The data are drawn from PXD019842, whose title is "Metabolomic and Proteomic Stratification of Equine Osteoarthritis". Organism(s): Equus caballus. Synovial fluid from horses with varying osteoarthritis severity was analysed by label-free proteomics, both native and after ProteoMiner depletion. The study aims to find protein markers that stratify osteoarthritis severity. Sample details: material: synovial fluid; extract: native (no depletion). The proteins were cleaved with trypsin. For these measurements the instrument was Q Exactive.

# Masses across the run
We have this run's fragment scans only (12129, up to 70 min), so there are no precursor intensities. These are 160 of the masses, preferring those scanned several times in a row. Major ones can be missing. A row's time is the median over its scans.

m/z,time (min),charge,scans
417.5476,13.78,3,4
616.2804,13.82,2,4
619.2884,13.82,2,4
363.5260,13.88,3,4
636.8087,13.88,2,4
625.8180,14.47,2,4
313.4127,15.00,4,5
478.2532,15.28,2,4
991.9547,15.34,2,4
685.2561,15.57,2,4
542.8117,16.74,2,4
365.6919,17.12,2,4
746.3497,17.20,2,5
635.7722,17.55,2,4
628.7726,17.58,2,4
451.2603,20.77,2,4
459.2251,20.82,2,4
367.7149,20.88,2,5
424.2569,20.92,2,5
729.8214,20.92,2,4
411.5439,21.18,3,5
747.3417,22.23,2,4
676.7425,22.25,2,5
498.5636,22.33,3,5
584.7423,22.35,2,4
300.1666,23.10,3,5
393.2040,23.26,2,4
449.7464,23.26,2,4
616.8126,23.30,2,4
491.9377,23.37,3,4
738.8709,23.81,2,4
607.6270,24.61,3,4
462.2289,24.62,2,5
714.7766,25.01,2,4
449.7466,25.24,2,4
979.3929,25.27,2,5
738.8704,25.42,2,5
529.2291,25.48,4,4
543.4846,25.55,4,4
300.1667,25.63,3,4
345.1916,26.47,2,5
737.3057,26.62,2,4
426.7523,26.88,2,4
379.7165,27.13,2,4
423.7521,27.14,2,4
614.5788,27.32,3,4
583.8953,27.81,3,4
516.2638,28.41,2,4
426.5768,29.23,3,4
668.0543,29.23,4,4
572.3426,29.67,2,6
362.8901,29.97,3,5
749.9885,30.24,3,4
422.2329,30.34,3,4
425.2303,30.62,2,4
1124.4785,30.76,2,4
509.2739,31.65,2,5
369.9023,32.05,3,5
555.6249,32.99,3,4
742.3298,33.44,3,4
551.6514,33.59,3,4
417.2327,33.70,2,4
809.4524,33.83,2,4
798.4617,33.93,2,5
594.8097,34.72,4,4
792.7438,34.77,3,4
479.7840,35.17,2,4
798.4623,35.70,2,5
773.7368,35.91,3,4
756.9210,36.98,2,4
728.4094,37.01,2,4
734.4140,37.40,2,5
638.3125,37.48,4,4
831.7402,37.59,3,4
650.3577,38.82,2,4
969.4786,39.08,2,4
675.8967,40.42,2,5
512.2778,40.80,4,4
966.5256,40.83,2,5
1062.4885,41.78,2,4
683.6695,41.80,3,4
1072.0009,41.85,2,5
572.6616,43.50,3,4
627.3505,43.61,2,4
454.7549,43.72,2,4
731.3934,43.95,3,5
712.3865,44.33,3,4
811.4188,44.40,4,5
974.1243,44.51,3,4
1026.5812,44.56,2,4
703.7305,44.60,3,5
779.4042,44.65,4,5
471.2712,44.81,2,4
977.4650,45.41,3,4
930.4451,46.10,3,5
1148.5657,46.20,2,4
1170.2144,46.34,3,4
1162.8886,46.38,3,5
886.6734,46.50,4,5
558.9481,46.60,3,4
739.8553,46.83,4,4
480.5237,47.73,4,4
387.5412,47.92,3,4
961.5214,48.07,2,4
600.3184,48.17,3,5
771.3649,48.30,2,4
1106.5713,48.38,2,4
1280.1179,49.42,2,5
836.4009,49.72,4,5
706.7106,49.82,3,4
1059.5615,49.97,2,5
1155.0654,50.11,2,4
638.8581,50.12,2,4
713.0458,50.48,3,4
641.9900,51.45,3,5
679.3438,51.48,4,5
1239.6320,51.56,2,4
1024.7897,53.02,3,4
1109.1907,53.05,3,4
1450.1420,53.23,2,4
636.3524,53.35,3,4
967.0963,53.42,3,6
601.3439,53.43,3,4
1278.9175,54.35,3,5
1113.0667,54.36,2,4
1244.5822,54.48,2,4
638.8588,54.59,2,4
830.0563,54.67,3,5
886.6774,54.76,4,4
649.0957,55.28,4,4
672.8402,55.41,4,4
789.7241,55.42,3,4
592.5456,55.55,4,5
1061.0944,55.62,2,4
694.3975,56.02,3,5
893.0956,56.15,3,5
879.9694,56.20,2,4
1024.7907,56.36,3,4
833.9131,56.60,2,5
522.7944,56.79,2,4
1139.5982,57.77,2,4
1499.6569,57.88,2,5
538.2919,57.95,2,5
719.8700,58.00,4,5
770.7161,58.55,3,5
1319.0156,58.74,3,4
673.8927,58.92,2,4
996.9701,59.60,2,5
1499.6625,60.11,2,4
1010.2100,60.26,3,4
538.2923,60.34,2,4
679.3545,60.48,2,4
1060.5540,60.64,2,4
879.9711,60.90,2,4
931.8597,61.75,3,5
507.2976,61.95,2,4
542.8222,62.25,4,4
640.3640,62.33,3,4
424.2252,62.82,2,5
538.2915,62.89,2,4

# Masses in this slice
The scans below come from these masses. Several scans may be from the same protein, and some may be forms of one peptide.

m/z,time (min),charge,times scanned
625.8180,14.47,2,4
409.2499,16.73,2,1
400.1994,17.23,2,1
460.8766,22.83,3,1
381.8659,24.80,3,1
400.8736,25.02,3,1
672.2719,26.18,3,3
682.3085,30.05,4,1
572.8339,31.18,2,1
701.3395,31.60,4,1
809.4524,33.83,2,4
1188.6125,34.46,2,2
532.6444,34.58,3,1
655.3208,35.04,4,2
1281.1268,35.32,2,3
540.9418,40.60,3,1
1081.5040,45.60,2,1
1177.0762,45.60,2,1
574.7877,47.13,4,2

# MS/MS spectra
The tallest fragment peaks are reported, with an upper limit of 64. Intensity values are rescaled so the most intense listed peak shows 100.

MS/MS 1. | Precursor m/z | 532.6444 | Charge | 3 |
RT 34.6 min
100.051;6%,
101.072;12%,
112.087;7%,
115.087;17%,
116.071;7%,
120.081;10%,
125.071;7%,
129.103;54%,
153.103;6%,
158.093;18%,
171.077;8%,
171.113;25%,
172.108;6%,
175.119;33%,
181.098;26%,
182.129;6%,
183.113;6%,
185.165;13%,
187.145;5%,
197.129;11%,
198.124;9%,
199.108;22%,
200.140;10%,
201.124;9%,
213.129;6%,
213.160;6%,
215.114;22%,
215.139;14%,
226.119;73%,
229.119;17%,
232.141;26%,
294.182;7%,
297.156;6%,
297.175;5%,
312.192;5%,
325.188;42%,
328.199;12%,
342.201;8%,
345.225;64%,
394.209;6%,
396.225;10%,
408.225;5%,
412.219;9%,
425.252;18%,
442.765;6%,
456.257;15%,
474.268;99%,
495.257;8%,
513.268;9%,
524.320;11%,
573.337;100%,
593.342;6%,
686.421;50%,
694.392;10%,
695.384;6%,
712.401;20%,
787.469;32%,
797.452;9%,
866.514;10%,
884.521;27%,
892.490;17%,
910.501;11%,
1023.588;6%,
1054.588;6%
Call: KAPQVSTPTLVEIGR (prob. 99%)
Interpreted peaks: 101.072 imm(Q) | 112.087 imm(R-NH3) | 158.093 y1-NH3 | 171.113 IG internal | 175.119 y1 | 181.098 TP-H2O internal | 182.129 b2-H2O | 183.113 b2-NH3 | 185.165 LV-CO internal | 187.145 TL-CO internal | 197.129 TL-H2O internal | 198.124 PQ-CO internal | 199.108 TP internal | 200.140 b2 | 201.124 VE-CO internal | 213.129 b4(2+) | 213.160 LV internal | 215.114 y2-NH3 | 215.139 TL internal | 226.119 PQ internal | 229.119 VE internal | 232.141 y2 | 294.182 PTL-H2O internal | 297.156 APQ internal | 297.175 b6-H2O(2+) | 312.192 PTL internal | 325.188 PQV internal | 328.199 y3-NH3 | 342.201 LVE internal | 345.225 y3 | 396.225 b8-H2O(2+) | 408.225 b4-NH3 | 412.219 PQVS internal | 425.252 b4 | 442.765 y8(2+) | 456.257 y4-H2O | 474.268 y4 | 513.268 PQVST internal | 524.320 b5 | 573.337 y5 | 593.342 b6-H2O | 686.421 y6 | 694.392 b7-H2O | 712.401 b7 | 787.469 y7 | 866.514 y8-H2O | 884.521 y8 | 892.490 b9-H2O | 910.501 b9 | 1023.588 b10 | 1054.588 y10-H2O

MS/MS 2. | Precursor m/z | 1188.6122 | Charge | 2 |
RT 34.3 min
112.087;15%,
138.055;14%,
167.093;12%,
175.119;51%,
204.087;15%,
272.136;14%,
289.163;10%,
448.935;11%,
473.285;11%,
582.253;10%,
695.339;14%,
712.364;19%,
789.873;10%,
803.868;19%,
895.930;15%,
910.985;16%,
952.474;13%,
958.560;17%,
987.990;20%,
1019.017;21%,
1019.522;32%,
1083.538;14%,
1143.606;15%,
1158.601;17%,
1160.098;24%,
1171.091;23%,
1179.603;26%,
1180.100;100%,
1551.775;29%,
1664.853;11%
Call: LPESERLPC[Carbamidomethyl]SENH[Carbamidomethyl]LALALNR (prob. 55%); or LPESERLPC[Carbamidomethyl]SE[Carbamidomethyl]NHLALALNR (prob. 15%); or none of these (prob. 30%)
Too few site-determining ions to place the modification firmly.
Interpreted peaks (best match): 112.087 imm(R-NH3) | 175.119 y1 | 272.136 y2-NH3 | 289.163 y2 | 473.285 y4 | 695.339 b6-NH3 | 712.364 b6 | 803.868 b13(2+) | 895.930 b15(2+) | 910.985 y15(2+) | 952.474 b16(2+) | 987.990 b17(2+) | 1019.017 y17(2+) | 1019.522 y17(2+) isotope | 1083.538 y18(2+) | 1179.603 parent-H2O(2+) | 1180.100 parent-NH3(2+) | 1551.775 y13 | 1664.853 y14

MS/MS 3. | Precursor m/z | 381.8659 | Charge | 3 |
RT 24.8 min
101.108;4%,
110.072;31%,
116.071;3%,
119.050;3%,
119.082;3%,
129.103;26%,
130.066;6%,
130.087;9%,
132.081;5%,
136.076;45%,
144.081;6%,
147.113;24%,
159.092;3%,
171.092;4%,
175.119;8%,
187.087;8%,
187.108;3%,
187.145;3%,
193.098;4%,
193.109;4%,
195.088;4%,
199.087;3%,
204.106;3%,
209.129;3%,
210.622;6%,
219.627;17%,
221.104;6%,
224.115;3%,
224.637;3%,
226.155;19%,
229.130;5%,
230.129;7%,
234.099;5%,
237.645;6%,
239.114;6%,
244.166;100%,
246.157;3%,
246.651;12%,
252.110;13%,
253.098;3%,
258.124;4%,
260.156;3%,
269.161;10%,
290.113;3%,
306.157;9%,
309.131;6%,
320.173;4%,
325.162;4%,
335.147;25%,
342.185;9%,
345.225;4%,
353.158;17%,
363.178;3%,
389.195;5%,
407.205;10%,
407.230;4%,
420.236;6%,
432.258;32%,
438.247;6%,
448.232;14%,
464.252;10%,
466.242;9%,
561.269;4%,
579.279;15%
Call: GGHTLVDGYPK (prob. 99%)
Interpreted peaks: 101.108 imm(K) | 110.072 imm(H) | 129.103 y1-H2O | 130.087 y1-NH3 | 136.076 imm(Y) | 147.113 y1 | 195.088 GH internal | 221.104 HT-H2O internal | 224.115 a3 | 226.155 y2-H2O | 234.099 b3-H2O | 239.114 HT internal | 244.166 y2 | 252.110 b3 | 325.162 a4 | 335.147 b4-H2O | 353.158 b4 | 407.230 y3 | 438.247 a5 | 448.232 b5-H2O | 464.252 y4 | 466.242 b5 | 561.269 y5-H2O | 579.279 y5

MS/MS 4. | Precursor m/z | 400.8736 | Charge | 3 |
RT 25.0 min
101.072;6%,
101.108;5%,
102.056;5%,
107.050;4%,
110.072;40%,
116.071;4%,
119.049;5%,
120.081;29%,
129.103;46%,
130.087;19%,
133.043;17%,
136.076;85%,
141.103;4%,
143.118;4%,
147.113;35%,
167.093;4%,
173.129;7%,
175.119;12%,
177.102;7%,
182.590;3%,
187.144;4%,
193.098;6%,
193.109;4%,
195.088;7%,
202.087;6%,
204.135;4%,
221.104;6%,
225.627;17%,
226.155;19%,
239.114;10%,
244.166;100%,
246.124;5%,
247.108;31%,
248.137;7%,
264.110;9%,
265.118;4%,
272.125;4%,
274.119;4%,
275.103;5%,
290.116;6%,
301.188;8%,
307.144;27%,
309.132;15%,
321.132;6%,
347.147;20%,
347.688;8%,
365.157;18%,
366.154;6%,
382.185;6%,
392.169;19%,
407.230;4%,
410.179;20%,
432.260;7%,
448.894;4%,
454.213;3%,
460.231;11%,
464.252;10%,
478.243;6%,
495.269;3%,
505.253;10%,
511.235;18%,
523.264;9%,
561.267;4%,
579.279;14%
Against scan 3, the neutral mass is about 57.02 Da heavier. Recurring here: that scan's y1, y2, y3, y4 and y5. Moved by the same mass: that scan's b3 to 309.132, b4 to 410.179, b5 to 523.264.
Call: [Carbamidomethyl]-GGHTLVDGYPK (prob. 65%); or GGH[Carbamidomethyl]TLVDGYPK (prob. 10%); or none of these (prob. 25%)
Too few site-determining ions to place the modification firmly.
Interpreted peaks (best match): 101.108 imm(K) | 110.072 imm(H) | 129.103 y1-H2O | 130.087 y1-NH3 | 136.076 imm(Y) | 147.113 y1 | 167.093 GH-CO internal | 195.088 GH internal | 221.104 HT-H2O internal | 226.155 y2-H2O | 239.114 HT internal | 244.166 y2 | 272.125 VDG internal | 309.132 b3 | 382.185 a4 | 392.169 b4-H2O | 407.230 y3 | 410.179 b4 | 464.252 y4 | 495.269 a5 | 505.253 b5-H2O | 523.264 b5 | 561.267 y5-H2O | 579.279 y5

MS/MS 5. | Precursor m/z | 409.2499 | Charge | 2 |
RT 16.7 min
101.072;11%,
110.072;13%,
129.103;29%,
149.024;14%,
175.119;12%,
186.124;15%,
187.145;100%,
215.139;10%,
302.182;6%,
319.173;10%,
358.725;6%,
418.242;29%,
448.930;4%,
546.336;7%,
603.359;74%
Call: TLGKVGSR (prob. 99%)
Interpreted peaks: 175.119 y1 | 186.124 GK internal | 187.145 a2 | 215.139 b2 | 302.182 y6(2+) | 319.173 y3 | 358.725 y7(2+) | 418.242 y4 | 546.336 y5 | 603.359 y6

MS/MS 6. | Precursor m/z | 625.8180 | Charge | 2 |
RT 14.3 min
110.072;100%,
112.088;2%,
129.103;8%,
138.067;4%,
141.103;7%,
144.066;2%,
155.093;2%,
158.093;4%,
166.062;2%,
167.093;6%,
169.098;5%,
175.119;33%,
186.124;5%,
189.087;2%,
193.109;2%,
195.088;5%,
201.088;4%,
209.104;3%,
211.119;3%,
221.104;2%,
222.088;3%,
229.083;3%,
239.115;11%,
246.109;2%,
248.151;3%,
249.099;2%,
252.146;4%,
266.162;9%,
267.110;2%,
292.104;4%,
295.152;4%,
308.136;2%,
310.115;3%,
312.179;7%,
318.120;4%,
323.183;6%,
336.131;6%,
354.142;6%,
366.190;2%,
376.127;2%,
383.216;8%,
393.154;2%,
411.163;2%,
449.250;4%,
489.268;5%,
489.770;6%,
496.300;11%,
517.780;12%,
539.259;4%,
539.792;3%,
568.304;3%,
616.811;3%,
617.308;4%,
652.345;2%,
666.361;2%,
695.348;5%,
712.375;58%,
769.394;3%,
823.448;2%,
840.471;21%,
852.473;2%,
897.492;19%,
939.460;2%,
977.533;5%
Call: [Carbamidomethyl]-DTHKSEIAHR (prob. 55%); or DTHK[Carbamidomethyl]SEIAHR (prob. 5%); or none of these (prob. 40%)
Too few site-determining ions to place the modification firmly.
Interpreted peaks (best match): 110.072 imm(H) | 112.088 imm(R-NH3) | 158.093 y1-NH3 | 175.119 y1 | 209.104 AH internal | 211.119 TH-CO internal | 221.104 TH-H2O internal | 239.115 TH internal | 246.109 a2 | 266.162 HK internal | 295.152 y2-NH3 | 312.179 y2 | 366.190 y3-NH3 | 383.216 y3 | 393.154 b3-H2O | 411.163 b3 | 489.268 y8(2+) | 489.770 y8(2+) isotope | 496.300 y4 | 539.259 b4 | 539.792 y9(2+) | 616.811 parent-H2O(2+) | 617.308 parent-NH3(2+) | 695.348 y6-NH3 | 712.375 y6 | 823.448 y7-NH3 | 840.471 y7 | 939.460 b8 | 977.533 y8

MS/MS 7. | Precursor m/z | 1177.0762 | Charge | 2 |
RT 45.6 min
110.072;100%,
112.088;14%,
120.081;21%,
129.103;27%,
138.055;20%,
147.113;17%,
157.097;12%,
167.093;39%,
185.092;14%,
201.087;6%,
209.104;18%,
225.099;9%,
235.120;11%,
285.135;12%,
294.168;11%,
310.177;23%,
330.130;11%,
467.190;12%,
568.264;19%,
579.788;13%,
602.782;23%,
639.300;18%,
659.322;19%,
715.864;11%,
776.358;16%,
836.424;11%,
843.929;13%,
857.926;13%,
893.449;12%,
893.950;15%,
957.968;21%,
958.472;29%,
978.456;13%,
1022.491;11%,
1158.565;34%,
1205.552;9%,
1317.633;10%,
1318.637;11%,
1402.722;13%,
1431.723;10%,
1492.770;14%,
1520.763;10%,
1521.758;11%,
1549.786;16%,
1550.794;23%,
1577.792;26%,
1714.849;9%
Call: unknown

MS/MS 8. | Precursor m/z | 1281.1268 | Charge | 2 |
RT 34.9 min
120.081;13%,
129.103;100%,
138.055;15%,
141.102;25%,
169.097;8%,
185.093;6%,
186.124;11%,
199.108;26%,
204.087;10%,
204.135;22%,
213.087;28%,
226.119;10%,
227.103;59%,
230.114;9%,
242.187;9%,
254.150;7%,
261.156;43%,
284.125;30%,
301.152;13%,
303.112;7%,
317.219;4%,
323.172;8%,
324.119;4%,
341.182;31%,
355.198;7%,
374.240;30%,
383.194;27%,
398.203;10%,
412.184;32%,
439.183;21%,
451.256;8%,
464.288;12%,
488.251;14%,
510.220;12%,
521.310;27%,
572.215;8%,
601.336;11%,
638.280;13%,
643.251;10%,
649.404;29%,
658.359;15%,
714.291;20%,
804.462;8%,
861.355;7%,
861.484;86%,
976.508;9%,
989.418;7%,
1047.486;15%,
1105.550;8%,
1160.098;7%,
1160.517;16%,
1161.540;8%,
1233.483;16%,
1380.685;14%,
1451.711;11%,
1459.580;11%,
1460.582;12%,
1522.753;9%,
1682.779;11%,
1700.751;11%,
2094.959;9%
Call: LKPEPDAQC[Carbamidomethyl]AAFQEDPDK[Carbamidomethyl]FLGK (prob. 40%); or LKPEPDAQC[Carbamidomethyl]AAFQEDPDKFLGK[Carbamidomethyl] (prob. 30%); or none of these (prob. 30%)
Too few site-determining ions to place the modification firmly.
Interpreted peaks (best match): 120.081 imm(F) | 129.103 y1-H2O | 186.124 y2-H2O | 204.135 y2 | 242.187 b2 | 284.125 PDA internal | 303.112 C[Carbamidomethyl]AA internal | 317.219 y3 | 355.198 KPE internal | 398.203 PDK[Carbamidomethyl] internal | 412.184 PDAQ internal | 439.183 PEPD internal | 451.256 b4-NH3 | 464.288 y4 | 510.220 PEPDA internal | 572.215 PDAQC[Carbamidomethyl] internal | 638.280 PEPDAQ internal | 643.251 PDAQC[Carbamidomethyl]A internal | 649.404 y5 | 658.359 PDK[Carbamidomethyl]FL internal | 861.484 y7 | 976.508 y8 | 1047.486 y18(2+) | 1105.550 y9 | 1380.685 y11 | 1451.711 y12 | 1522.753 y13 | 1682.779 y14 | 1700.751 b15

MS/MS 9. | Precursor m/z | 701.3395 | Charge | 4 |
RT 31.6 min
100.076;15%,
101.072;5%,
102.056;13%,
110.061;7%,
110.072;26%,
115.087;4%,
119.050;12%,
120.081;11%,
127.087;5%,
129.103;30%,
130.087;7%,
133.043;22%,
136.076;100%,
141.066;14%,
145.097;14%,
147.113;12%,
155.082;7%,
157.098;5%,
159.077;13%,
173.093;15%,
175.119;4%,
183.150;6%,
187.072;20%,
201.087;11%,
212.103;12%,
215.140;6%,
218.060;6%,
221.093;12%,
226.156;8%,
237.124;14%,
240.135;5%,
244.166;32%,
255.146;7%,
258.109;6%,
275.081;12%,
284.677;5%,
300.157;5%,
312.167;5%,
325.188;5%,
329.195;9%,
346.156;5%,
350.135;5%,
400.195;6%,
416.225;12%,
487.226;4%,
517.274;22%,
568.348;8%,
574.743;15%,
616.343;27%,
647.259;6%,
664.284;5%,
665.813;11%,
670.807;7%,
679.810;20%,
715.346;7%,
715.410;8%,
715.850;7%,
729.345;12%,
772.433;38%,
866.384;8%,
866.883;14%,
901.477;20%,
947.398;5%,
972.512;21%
Call: RQDSC[Carbamidomethyl]KGDSGGPLVC[Carbamidomethyl]GGVAEGVVTSGPR (prob. 99%)
Interpreted peaks: 101.072 imm(Q) | 102.056 imm(E) | 133.043 imm(C(cam)) | 175.119 y1 | 212.103 GGP internal | 255.146 y2-NH3 | 258.109 AEG internal | 275.081 C[Carbamidomethyl]GG internal | 300.157 VAE internal | 312.167 y3-NH3 | 325.188 GGPL internal | 329.195 y3 | 346.156 C[Carbamidomethyl]KG internal | 400.195 b3 | 416.225 y4 | 487.226 b4 | 517.274 y5 | 574.743 b11(2+) | 616.343 y6 | 647.259 b5 | 670.807 b13-H2O(2+) | 679.810 b13(2+) | 715.410 y7 | 729.345 b14(2+) | 772.433 y8 | 866.384 b17(2+) | 866.883 b17(2+) isotope | 901.477 y9 | 947.398 b8 | 972.512 y10

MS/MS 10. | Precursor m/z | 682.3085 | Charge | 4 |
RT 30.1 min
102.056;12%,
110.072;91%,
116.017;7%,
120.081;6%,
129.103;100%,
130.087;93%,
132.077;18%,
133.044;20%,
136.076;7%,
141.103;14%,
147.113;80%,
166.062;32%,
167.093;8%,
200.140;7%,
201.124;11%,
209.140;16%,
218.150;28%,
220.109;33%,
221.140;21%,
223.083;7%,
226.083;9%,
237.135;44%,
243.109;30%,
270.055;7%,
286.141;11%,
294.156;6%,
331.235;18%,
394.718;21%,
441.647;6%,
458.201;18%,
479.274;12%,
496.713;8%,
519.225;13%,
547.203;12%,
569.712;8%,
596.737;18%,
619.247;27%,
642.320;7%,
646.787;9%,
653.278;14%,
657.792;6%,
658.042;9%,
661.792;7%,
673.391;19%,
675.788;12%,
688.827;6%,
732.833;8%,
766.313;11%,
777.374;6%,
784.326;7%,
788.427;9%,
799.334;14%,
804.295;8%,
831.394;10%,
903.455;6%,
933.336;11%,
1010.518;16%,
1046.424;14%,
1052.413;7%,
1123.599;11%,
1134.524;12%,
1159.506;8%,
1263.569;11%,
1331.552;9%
Call: VHK[Glutaryl]EC[Carbamidomethyl]C[Carbamidomethyl]HGDLLEC[Carbamidomethyl]ADDRADLAK (prob. 85%); or none of these (prob. 15%)
Interpreted peaks: 102.056 imm(E) | 110.072 imm(H) | 129.103 y1-H2O | 130.087 y1-NH3 | 133.044 imm(C(cam)) | 147.113 y1 | 200.140 y2-H2O | 201.124 y2-NH3 | 209.140 a2 | 218.150 y2 | 237.135 b2 | 286.141 GDL internal | 331.235 y3 | 394.718 y7(2+) | 458.201 ADDR internal | 619.247 b9(2+) | 675.788 b10(2+) | 688.827 y12(2+) | 788.427 y7 | 799.334 b19(3+) | 831.394 y15(2+) | 903.455 y8 | 1134.524 y10 | 1263.569 y11

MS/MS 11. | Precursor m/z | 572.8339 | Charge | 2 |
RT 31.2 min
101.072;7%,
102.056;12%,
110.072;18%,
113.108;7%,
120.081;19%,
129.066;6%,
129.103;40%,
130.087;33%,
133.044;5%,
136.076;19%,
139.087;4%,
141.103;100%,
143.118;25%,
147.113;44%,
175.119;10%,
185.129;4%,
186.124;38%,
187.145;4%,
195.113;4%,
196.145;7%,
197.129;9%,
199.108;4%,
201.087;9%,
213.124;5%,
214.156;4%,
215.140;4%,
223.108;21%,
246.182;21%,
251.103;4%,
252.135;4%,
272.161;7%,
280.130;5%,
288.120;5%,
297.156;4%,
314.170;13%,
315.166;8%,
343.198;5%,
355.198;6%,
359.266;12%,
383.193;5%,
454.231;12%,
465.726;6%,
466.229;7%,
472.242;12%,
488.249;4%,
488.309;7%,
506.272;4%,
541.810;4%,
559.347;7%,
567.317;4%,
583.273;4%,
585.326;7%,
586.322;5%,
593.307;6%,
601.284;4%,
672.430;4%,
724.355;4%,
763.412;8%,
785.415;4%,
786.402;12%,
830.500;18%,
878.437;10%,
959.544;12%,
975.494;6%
Call: K[Carboxymethyl]QSALAELVK (prob. 55%); or none of these (prob. 45%)
Interpreted peaks: 101.072 imm(Q) | 102.056 imm(E) | 129.103 y1-H2O | 130.087 y1-NH3 | 147.113 y1 | 246.182 y2 | 272.161 SAL internal | 297.156 b2-H2O | 314.170 LAE internal | 315.166 b2 | 343.198 SALA internal | 359.266 y3 | 488.309 y4 | 559.347 y5 | 586.322 b5 | 672.430 y6 | 786.402 b7 | 830.500 y8

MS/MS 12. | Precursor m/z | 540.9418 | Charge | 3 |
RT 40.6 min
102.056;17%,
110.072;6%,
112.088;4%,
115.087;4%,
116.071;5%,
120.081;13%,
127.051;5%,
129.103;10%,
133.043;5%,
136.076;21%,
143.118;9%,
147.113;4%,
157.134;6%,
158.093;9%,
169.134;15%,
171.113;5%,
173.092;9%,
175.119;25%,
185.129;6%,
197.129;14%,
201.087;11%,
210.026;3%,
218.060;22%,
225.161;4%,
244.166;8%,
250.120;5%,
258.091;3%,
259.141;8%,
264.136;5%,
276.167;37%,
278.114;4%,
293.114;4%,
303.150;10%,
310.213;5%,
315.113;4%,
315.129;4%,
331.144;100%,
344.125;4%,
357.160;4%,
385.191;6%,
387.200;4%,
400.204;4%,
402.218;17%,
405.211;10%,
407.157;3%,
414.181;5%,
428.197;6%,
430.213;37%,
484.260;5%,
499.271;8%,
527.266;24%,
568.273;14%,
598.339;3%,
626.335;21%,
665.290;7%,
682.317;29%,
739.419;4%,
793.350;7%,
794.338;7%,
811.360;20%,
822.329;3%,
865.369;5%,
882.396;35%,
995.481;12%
Call: C[Carbamidomethyl]GLVPVLAENYETR (prob. 99%)
Interpreted peaks: 102.056 imm(E) | 112.088 imm(R-NH3) | 133.043 a1 | 136.076 imm(Y) | 143.118 GL-CO internal | 157.134 LA-CO internal | 158.093 y1-NH3 | 169.134 VP-CO internal | 171.113 GL internal | 173.092 AE-CO internal | 175.119 y1 | 185.129 LA internal | 197.129 VP internal | 201.087 AE internal | 218.060 b2 | 250.120 NY-CO internal | 259.141 y2-NH3 | 276.167 y2 | 278.114 NY internal | 293.114 YE internal | 303.150 a3 | 310.213 LVP internal | 315.129 AEN internal | 331.144 b3 | 387.200 y3-H2O | 402.218 a4 | 405.211 y3 | 407.157 ENY internal | 430.213 b4 | 499.271 a5 | 527.266 b5 | 568.273 y4 | 598.339 a6 | 626.335 b6 | 665.290 y5-NH3 | 682.317 y5 | 739.419 b7 | 793.350 y6-H2O | 794.338 y6-NH3 | 811.360 y6 | 865.369 y7-NH3 | 882.396 y7 | 995.481 y8

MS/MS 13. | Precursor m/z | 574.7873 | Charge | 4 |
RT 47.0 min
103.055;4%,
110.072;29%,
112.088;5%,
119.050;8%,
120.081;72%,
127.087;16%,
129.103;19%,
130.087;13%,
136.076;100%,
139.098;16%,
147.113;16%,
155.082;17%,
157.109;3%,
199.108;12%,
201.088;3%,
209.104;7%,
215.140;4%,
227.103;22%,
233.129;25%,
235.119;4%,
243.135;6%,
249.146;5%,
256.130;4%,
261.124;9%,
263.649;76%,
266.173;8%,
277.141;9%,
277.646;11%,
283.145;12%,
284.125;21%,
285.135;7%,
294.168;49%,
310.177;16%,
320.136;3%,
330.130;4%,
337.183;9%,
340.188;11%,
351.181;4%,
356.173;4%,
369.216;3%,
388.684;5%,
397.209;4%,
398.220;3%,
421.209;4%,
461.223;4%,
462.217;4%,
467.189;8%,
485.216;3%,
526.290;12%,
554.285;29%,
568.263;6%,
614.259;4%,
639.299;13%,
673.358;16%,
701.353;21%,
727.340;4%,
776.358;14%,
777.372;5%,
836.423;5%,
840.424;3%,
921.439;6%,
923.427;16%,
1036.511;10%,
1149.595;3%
Call: RHPYFYGPELLFHAEEYK (prob. 99%)
Interpreted peaks: 110.072 imm(H) | 112.088 imm(R-NH3) | 120.081 imm(F) | 127.087 GP-CO internal | 129.103 y1-H2O | 130.087 y1-NH3 | 136.076 imm(Y) | 147.113 y1 | 155.082 GP internal | 199.108 PE-CO internal | 201.088 AE internal | 209.104 HA internal | 215.140 EL-CO internal | 227.103 PE internal | 233.129 PY-CO internal | 235.119 HP internal | 243.135 EL internal | 261.124 PY internal | 266.173 a2 | 277.141 b2-NH3 | 277.646 b4(2+) | 284.125 GPE internal | 285.135 FH internal | 294.168 b2 | 310.177 y2 | 330.130 AEE internal | 340.188 PEL internal | 351.181 b5(2+) | 356.173 FHA internal | 388.684 y6(2+) | 397.209 GPEL internal | 398.220 LFH internal | 421.209 y3-H2O | 461.223 b7(2+) | 462.217 y7(2+) | 467.189 HAEE internal | 485.216 FHAE internal | 526.290 a4 | 554.285 b4 | 568.263 y4 | 639.299 y5 | 673.358 a5 | 701.353 b5 | 776.358 y6 | 921.439 b7 | 923.427 y7 | 1036.511 y8 | 1149.595 y9

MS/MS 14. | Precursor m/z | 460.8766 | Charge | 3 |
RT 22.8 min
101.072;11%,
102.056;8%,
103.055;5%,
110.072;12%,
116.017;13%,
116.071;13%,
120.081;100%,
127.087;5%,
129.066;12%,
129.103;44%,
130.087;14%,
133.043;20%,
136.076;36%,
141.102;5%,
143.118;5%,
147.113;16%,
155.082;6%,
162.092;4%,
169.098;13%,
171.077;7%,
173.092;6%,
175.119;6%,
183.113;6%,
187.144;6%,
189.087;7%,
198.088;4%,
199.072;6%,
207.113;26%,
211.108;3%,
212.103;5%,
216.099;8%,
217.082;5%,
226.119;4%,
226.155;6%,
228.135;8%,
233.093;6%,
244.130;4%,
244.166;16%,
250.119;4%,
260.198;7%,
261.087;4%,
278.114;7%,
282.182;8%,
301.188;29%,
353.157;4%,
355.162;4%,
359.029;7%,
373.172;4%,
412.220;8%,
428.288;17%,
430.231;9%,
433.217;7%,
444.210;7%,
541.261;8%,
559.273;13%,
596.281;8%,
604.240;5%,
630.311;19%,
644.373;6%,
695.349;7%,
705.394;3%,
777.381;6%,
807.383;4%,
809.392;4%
Call: DKEAC[Carbamidomethyl]FAEEGPK (prob. 99%)
Interpreted peaks: 102.056 imm(E) | 120.081 imm(F) | 129.103 y1-H2O | 130.087 y1-NH3 | 133.043 imm(C(cam)) | 147.113 y1 | 226.119 b2-H2O | 226.155 y2-H2O | 244.130 b2 | 244.166 y2 | 301.188 y3 | 355.162 b3-H2O | 373.172 b3 | 412.220 y4-H2O | 430.231 y4 | 444.210 b4 | 541.261 y5-H2O | 559.273 y5 | 604.240 b5 | 630.311 y6 | 777.381 y7

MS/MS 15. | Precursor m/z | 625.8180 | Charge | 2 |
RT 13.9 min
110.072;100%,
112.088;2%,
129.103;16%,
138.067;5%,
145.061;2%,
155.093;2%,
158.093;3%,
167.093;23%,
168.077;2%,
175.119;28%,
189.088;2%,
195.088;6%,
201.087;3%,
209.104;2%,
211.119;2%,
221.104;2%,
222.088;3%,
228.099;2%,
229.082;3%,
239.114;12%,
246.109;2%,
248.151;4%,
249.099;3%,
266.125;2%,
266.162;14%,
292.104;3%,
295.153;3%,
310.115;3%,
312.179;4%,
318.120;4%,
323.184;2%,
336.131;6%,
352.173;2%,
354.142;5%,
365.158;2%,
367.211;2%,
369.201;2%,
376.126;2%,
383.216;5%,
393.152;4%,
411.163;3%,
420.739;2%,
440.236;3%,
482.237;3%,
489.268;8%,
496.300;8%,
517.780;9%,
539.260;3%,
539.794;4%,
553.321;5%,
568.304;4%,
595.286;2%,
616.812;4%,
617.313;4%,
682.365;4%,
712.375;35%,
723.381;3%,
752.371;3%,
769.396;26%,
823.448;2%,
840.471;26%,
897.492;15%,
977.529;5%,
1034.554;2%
Call: DTHKSEIAH[Carbamidomethyl]R (prob. 25%); or [Carbamidomethyl]-DTHKSEIAHR (prob. 20%); or DTHKSE[Carbamidomethyl]IAHR (prob. 10%); or DTH[Carbamidomethyl]KSEIAHR (prob. 10%); or none of these (prob. 35%)
Too few site-determining ions to place the modification firmly.
Interpreted peaks (best match): 110.072 imm(H) | 112.088 imm(R-NH3) | 158.093 y1-NH3 | 175.119 y1 | 189.088 a2 | 211.119 TH-CO internal | 221.104 TH-H2O internal | 239.114 TH internal | 266.125 AH[Carbamidomethyl] internal | 266.162 HK internal | 336.131 b3-H2O | 352.173 y2-NH3 | 354.142 b3 | 367.211 THK internal | 369.201 y2 | 440.236 y3 | 482.237 b4 | 517.780 y8(2+) | 553.321 y4 | 568.304 y9(2+) | 616.812 parent-H2O(2+) | 617.313 parent-H2O(2+) isotope | 682.365 y5 | 752.371 y6-NH3 | 769.396 y6 | 897.492 y7 | 1034.554 y8

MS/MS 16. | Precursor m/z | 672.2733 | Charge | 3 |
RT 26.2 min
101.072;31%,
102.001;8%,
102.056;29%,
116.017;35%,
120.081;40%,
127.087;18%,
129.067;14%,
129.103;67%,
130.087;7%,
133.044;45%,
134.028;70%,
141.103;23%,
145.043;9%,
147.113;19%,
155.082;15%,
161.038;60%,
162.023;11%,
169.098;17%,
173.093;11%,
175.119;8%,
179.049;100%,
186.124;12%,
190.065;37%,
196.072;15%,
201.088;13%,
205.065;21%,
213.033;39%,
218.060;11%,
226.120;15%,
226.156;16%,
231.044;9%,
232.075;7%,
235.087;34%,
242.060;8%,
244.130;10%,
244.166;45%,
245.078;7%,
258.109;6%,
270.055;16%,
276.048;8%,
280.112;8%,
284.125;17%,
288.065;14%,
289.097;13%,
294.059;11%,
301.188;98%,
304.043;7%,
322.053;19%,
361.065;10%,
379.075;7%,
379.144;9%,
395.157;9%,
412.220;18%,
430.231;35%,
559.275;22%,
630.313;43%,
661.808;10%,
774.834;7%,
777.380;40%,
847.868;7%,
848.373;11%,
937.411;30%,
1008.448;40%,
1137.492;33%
Compared with scan 14, this peptide measures about 634.19 Da heavier. Recurring here: scan 14's y1, y2, y3, y4, y5, y6 and y7.
Call: C[Carbamidomethyl]C[Carbamidomethyl]GAEDK[Carbamidomethyl]EAC[Carbamidomethyl]FAEEGPK (prob. 55%); or [Carbamidomethyl]-C[Carbamidomethyl]C[Carbamidomethyl]GAEDKEAC[Carbamidomethyl]FAEEGPK (prob. 20%); or C[Carbamidomethyl]C[Carbamidomethyl]GAE[Carbamidomethyl]DKEAC[Carbamidomethyl]FAEEGPK (prob. 10%); or C[Carbamidomethyl]C[Carbamidomethyl]GAED[Carbamidomethyl]KEAC[Carbamidomethyl]FAEEGPK (prob. 5%); or none of these (prob. 10%)
Too few site-determining ions to place the modification firmly.
Interpreted peaks (best match): 102.056 imm(E) | 120.081 imm(F) | 129.103 y1-H2O | 130.087 y1-NH3 | 133.044 a1 | 147.113 y1 | 226.156 y2-H2O | 244.166 y2 | 258.109 GAE internal | 284.125 EGP internal | 289.097 C[Carbamidomethyl]GA internal | 301.188 y3 | 379.144 AC[Carbamidomethyl]F internal | 412.220 y4-H2O | 430.231 y4 | 559.275 y5 | 630.313 y6 | 661.808 y11(2+) | 774.834 y13-H2O(2+) | 777.380 y7 | 847.868 y15(2+) | 848.373 y15(2+) isotope | 937.411 y8 | 1008.448 y9 | 1137.492 y10

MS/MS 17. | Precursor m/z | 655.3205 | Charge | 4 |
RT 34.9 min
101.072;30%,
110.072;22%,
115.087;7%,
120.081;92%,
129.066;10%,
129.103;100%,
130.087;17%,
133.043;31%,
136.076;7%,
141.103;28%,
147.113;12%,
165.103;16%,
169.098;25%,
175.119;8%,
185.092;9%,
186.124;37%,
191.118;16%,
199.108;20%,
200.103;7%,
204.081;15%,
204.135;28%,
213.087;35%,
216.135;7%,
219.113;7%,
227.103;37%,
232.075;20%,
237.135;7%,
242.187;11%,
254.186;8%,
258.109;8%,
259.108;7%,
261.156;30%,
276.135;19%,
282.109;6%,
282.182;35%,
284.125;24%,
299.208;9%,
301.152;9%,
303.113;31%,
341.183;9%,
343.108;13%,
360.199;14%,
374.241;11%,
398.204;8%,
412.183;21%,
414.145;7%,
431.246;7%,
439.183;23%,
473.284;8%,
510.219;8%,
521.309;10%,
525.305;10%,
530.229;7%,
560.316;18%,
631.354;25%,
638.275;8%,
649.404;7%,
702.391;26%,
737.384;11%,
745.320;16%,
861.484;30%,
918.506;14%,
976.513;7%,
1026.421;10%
Call: LKPEPDAQC[Carbamidomethyl]AAFQEDPDK[Glutaryl]FLGK (prob. 40%); or none of these (prob. 60%)
Interpreted peaks: 101.072 imm(Q) | 120.081 imm(F) | 129.103 y1-H2O | 130.087 y1-NH3 | 133.043 imm(C(cam)) | 147.113 y1 | 186.124 y2-H2O | 204.135 y2 | 242.187 b2 | 299.208 y3-H2O | 918.506 y7

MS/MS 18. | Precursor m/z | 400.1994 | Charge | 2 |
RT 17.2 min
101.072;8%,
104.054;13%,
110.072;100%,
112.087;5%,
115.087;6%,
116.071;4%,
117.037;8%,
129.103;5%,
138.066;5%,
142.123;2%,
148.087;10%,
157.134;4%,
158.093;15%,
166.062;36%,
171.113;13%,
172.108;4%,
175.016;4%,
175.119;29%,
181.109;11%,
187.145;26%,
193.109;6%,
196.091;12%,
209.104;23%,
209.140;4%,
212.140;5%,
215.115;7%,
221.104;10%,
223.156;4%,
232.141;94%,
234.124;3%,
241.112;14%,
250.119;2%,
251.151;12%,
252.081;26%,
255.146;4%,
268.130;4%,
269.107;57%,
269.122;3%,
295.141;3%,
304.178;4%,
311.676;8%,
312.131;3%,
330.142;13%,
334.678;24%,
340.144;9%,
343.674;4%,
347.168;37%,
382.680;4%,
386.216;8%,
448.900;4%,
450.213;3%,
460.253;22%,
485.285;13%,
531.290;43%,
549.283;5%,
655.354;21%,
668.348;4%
Call: MHAIN[Deamidated]GR (prob. 99%)
Interpreted peaks: 104.054 imm(M) | 110.072 imm(H) | 112.087 imm(R-NH3) | 158.093 y1-NH3 | 175.119 y1 | 181.109 HA-CO internal | 209.104 HA internal | 215.115 y2-NH3 | 232.141 y2 | 241.112 a2 | 269.107 b2 | 330.142 y3-NH3 | 334.678 y6(2+) | 340.144 b3 | 347.168 y3 | 460.253 y4 | 531.290 y5 | 668.348 y6

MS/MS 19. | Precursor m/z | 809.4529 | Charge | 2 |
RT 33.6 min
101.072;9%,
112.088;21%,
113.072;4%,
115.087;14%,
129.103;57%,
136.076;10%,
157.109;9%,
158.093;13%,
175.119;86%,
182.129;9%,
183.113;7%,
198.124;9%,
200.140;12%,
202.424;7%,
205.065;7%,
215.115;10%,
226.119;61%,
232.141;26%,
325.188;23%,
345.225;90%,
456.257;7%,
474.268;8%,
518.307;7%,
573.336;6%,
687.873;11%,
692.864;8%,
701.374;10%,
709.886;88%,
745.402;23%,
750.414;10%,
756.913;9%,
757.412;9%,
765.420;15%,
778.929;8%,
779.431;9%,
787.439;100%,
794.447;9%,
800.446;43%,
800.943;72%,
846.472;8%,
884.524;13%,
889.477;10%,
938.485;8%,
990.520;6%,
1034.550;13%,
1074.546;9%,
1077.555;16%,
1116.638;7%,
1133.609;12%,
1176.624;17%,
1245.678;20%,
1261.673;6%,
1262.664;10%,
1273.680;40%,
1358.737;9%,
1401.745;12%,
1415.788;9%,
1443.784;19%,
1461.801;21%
Call: unknown

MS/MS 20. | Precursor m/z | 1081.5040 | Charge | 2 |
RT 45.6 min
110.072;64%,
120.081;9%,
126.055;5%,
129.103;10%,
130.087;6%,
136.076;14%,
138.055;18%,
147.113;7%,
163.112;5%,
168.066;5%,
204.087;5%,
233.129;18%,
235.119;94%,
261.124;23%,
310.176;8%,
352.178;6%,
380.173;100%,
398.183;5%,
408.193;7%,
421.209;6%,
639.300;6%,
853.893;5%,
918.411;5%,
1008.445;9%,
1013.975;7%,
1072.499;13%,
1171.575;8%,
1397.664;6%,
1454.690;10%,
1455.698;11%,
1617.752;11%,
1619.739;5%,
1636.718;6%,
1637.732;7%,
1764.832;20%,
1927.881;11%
Call: HPYFYGPELLFHAEEYK with a sodium ion in place of a proton (+21.982 Da) (unlocalised) (prob. 90%)
Interpreted peaks: 110.072 imm(H) | 120.081 imm(F) | 129.103 y1-H2O | 130.087 y1-NH3 | 136.076 imm(Y) | 147.113 y1 | 233.129 PY-CO internal | 235.119 b2 | 261.124 PY internal | 310.176 y2 | 380.173 b3-H2O | 398.183 b3 | 408.193 PYF internal | 421.209 y3-H2O | 1008.445 b16(2+) | 1072.499 parent-H2O(2+) | 1171.575 y9 | 1397.664 y11 | 1454.690 y12 | 1455.698 y12 isotope | 1617.752 y13 | 1764.832 y14 | 1927.881 y15

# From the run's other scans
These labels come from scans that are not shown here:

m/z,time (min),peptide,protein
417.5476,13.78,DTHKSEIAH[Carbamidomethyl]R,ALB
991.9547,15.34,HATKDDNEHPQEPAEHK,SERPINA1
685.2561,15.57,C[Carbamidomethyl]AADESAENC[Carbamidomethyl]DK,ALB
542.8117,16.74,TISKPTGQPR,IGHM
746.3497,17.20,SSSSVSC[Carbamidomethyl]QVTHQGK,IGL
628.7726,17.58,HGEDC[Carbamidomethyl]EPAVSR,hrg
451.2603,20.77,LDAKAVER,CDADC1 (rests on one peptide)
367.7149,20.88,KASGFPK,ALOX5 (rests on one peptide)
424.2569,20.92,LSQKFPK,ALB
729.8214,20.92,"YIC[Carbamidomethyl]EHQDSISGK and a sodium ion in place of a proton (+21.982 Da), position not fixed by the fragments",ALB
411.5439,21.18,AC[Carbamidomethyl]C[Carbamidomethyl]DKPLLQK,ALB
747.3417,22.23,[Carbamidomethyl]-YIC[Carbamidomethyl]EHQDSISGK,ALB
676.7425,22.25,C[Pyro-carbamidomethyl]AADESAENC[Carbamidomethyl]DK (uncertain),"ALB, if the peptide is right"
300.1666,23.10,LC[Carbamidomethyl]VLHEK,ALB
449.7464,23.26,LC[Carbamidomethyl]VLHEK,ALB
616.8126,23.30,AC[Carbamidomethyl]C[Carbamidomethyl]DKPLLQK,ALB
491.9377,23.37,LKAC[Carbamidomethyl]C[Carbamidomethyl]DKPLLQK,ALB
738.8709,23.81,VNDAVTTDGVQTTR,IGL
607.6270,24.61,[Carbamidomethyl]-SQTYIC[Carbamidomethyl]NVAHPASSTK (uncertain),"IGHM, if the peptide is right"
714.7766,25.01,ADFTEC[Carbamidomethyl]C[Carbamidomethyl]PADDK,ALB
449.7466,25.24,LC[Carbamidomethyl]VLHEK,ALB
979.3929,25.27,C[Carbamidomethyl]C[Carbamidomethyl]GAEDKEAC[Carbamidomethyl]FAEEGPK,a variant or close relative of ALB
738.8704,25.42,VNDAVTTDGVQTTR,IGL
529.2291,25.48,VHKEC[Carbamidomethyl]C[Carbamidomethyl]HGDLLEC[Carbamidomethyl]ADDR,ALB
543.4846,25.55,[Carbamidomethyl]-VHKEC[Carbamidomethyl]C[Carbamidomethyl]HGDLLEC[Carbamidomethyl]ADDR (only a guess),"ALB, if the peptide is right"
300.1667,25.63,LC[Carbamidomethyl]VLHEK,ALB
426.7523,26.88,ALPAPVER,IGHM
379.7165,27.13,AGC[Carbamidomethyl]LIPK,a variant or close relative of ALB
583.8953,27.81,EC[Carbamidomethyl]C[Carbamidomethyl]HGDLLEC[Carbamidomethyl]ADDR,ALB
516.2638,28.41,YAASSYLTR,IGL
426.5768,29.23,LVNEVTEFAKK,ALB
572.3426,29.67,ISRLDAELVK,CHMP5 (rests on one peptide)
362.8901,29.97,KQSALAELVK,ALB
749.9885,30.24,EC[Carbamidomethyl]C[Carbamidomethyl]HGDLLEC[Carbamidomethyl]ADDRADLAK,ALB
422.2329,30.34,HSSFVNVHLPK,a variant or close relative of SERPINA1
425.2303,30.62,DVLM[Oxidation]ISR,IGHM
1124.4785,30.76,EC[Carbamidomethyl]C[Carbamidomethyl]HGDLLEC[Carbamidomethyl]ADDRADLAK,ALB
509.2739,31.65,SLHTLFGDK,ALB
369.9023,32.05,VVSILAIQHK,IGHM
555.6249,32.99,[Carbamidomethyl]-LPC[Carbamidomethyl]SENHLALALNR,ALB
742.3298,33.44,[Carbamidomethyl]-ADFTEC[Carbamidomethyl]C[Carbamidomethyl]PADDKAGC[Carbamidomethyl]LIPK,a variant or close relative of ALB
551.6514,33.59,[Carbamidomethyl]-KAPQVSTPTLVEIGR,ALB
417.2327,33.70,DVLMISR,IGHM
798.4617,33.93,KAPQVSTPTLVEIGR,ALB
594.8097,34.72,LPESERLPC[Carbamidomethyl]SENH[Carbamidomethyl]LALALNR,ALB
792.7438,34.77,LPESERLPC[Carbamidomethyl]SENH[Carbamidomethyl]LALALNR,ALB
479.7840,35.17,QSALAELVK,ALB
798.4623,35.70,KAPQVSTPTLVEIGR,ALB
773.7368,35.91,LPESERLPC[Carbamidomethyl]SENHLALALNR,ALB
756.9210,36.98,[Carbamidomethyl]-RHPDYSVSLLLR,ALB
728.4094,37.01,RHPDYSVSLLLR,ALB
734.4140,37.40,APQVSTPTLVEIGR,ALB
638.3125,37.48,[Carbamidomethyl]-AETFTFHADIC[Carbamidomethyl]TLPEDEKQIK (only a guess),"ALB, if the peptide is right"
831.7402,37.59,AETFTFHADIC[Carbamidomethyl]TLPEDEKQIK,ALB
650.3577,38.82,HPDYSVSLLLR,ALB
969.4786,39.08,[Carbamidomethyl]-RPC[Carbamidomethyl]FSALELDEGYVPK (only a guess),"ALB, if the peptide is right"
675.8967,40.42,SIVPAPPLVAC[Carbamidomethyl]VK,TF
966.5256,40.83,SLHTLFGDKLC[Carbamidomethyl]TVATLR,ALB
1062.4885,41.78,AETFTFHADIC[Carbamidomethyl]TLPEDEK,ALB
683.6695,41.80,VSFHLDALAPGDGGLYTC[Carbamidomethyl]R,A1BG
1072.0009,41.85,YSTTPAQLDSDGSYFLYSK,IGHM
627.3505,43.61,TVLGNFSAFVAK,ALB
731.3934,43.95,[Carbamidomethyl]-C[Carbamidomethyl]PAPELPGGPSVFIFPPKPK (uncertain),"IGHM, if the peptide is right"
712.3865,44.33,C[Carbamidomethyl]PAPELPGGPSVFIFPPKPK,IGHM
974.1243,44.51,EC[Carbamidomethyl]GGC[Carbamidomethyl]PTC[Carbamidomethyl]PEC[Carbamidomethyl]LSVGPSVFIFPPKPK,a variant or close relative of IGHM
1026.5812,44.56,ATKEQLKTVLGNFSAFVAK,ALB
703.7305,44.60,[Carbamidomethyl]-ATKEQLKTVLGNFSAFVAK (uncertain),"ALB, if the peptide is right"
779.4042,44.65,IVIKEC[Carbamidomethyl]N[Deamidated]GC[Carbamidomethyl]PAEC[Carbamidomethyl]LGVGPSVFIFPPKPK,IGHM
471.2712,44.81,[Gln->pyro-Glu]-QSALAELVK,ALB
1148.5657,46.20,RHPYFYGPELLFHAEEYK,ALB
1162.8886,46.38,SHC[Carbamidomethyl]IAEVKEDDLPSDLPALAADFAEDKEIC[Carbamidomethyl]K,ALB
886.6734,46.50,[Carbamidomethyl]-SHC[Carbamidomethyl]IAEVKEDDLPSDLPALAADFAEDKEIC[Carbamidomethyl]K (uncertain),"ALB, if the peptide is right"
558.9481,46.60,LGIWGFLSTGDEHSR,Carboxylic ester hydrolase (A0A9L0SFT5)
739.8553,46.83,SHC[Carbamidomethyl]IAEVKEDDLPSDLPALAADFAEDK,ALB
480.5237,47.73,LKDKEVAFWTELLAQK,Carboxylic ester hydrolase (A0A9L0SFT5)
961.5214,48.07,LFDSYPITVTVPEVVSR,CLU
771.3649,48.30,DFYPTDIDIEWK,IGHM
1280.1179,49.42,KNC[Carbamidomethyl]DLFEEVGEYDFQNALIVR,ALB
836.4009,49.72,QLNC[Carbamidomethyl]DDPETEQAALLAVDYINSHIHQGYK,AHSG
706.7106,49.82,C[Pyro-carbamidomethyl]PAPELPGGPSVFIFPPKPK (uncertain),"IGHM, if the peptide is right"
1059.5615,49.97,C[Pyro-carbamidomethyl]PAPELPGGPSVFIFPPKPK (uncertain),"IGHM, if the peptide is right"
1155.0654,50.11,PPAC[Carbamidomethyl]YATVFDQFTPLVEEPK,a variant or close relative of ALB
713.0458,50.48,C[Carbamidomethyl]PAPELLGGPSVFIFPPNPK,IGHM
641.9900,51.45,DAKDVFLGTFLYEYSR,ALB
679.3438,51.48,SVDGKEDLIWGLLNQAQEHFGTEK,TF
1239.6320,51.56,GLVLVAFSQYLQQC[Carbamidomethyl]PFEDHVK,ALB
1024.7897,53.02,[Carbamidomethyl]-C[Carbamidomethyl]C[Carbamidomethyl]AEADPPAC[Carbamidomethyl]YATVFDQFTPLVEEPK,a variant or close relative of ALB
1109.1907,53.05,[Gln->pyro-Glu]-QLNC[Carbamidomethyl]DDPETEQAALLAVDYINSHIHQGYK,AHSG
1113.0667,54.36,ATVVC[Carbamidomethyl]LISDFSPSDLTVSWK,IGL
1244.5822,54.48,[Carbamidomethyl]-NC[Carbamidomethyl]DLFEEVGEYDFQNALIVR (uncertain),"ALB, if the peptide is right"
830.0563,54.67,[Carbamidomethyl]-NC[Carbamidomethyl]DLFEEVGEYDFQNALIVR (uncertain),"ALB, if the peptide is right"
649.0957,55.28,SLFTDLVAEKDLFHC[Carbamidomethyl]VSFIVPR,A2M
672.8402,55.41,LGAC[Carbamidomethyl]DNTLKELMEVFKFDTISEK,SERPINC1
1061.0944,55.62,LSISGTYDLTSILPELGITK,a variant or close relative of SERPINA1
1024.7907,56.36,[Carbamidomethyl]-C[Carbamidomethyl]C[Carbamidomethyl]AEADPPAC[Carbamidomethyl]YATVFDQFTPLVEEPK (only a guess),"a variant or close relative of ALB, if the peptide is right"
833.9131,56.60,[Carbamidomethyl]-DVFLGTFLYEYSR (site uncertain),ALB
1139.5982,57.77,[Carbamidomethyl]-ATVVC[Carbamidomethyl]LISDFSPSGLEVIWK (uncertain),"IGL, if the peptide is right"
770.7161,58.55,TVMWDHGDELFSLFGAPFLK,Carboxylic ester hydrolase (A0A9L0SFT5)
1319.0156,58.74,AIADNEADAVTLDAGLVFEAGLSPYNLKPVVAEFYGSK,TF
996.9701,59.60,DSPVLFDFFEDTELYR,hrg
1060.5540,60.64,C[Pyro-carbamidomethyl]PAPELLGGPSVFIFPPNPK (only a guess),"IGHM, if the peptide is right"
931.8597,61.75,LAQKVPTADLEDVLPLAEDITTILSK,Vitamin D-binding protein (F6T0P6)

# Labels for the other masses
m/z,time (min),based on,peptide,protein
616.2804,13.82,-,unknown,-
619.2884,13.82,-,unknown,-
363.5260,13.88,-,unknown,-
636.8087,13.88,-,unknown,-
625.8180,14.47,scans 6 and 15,[Carbamidomethyl]-DTHKSEIAHR (uncertain),"ALB, if the peptide is right"
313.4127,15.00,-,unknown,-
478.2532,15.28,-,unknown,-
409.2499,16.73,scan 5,TLGKVGSR,ALB
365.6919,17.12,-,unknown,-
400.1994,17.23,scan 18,MHAIN[Deamidated]GR,Ceruloplasmin (F6PQ46)
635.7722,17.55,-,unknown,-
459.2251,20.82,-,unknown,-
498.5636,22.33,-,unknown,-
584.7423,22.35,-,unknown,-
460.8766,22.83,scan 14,DKEAC[Carbamidomethyl]FAEEGPK,ALB
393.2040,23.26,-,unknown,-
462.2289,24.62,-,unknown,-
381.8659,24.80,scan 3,GGHTLVDGYPK,HPX
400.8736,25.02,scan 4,[Carbamidomethyl]-GGHTLVDGYPK (uncertain),"HPX, if the peptide is right"
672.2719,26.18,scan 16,C[Carbamidomethyl]C[Carbamidomethyl]GAEDK[Carbamidomethyl]EAC[Carbamidomethyl]FAEEGPK (site uncertain),a variant or close relative of ALB
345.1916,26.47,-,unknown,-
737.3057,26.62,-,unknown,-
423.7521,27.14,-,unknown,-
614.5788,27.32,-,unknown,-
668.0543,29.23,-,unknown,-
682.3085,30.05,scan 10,VHK[Glutaryl]EC[Carbamidomethyl]C[Carbamidomethyl]HGDLLEC[Carbamidomethyl]ADDRADLAK,ALB
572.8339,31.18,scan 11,K[Carboxymethyl]QSALAELVK (uncertain),"ALB, if the peptide is right"
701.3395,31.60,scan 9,RQDSC[Carbamidomethyl]KGDSGGPLVC[Carbamidomethyl]GGVAEGVVTSGPR,Complement factor D (A0A3Q2LBP6)
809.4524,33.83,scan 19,unknown,-
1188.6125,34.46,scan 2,LPESERLPC[Carbamidomethyl]SENH[Carbamidomethyl]LALALNR (uncertain),"ALB, if the peptide is right"
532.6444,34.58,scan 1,KAPQVSTPTLVEIGR,ALB
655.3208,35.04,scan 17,LKPEPDAQC[Carbamidomethyl]AAFQEDPDK[Glutaryl]FLGK (only a guess),"ALB, if the peptide is right"
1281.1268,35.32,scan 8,LKPEPDAQC[Carbamidomethyl]AAFQEDPDK[Carbamidomethyl]FLGK (only a guess),"ALB, if the peptide is right"
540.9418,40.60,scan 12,C[Carbamidomethyl]GLVPVLAENYETR,TF
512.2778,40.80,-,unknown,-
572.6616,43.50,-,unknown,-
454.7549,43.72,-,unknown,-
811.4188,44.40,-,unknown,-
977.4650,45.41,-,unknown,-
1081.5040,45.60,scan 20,"HPYFYGPELLFHAEEYK plus a sodium ion in place of a proton (+21.982 Da), site not determined",ALB
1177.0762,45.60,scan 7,unknown,-
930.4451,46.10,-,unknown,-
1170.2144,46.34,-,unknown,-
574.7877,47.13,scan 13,RHPYFYGPELLFHAEEYK,ALB
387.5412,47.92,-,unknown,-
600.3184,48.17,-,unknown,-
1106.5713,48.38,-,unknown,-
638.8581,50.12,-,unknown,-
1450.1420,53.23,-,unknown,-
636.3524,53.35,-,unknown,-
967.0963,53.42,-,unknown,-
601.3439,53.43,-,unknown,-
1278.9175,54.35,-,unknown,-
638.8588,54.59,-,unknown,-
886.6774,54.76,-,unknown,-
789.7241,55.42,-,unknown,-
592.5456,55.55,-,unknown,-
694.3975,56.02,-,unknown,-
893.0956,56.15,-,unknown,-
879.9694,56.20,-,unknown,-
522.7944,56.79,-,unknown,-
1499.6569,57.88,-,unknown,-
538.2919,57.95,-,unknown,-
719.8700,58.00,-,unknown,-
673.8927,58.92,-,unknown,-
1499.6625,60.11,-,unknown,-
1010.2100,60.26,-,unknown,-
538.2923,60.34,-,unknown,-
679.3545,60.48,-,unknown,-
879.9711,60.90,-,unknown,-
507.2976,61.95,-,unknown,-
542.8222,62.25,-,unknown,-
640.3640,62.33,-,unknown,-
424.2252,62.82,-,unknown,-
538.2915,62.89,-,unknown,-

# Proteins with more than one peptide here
- Scans 1, 5, 10, 13, 14, 16 and 20: 7 peptides of Albumin (ALB, P35747) or of its close relatives. Scans 2, 6, 8, 11, 15 and 17 may belong here too.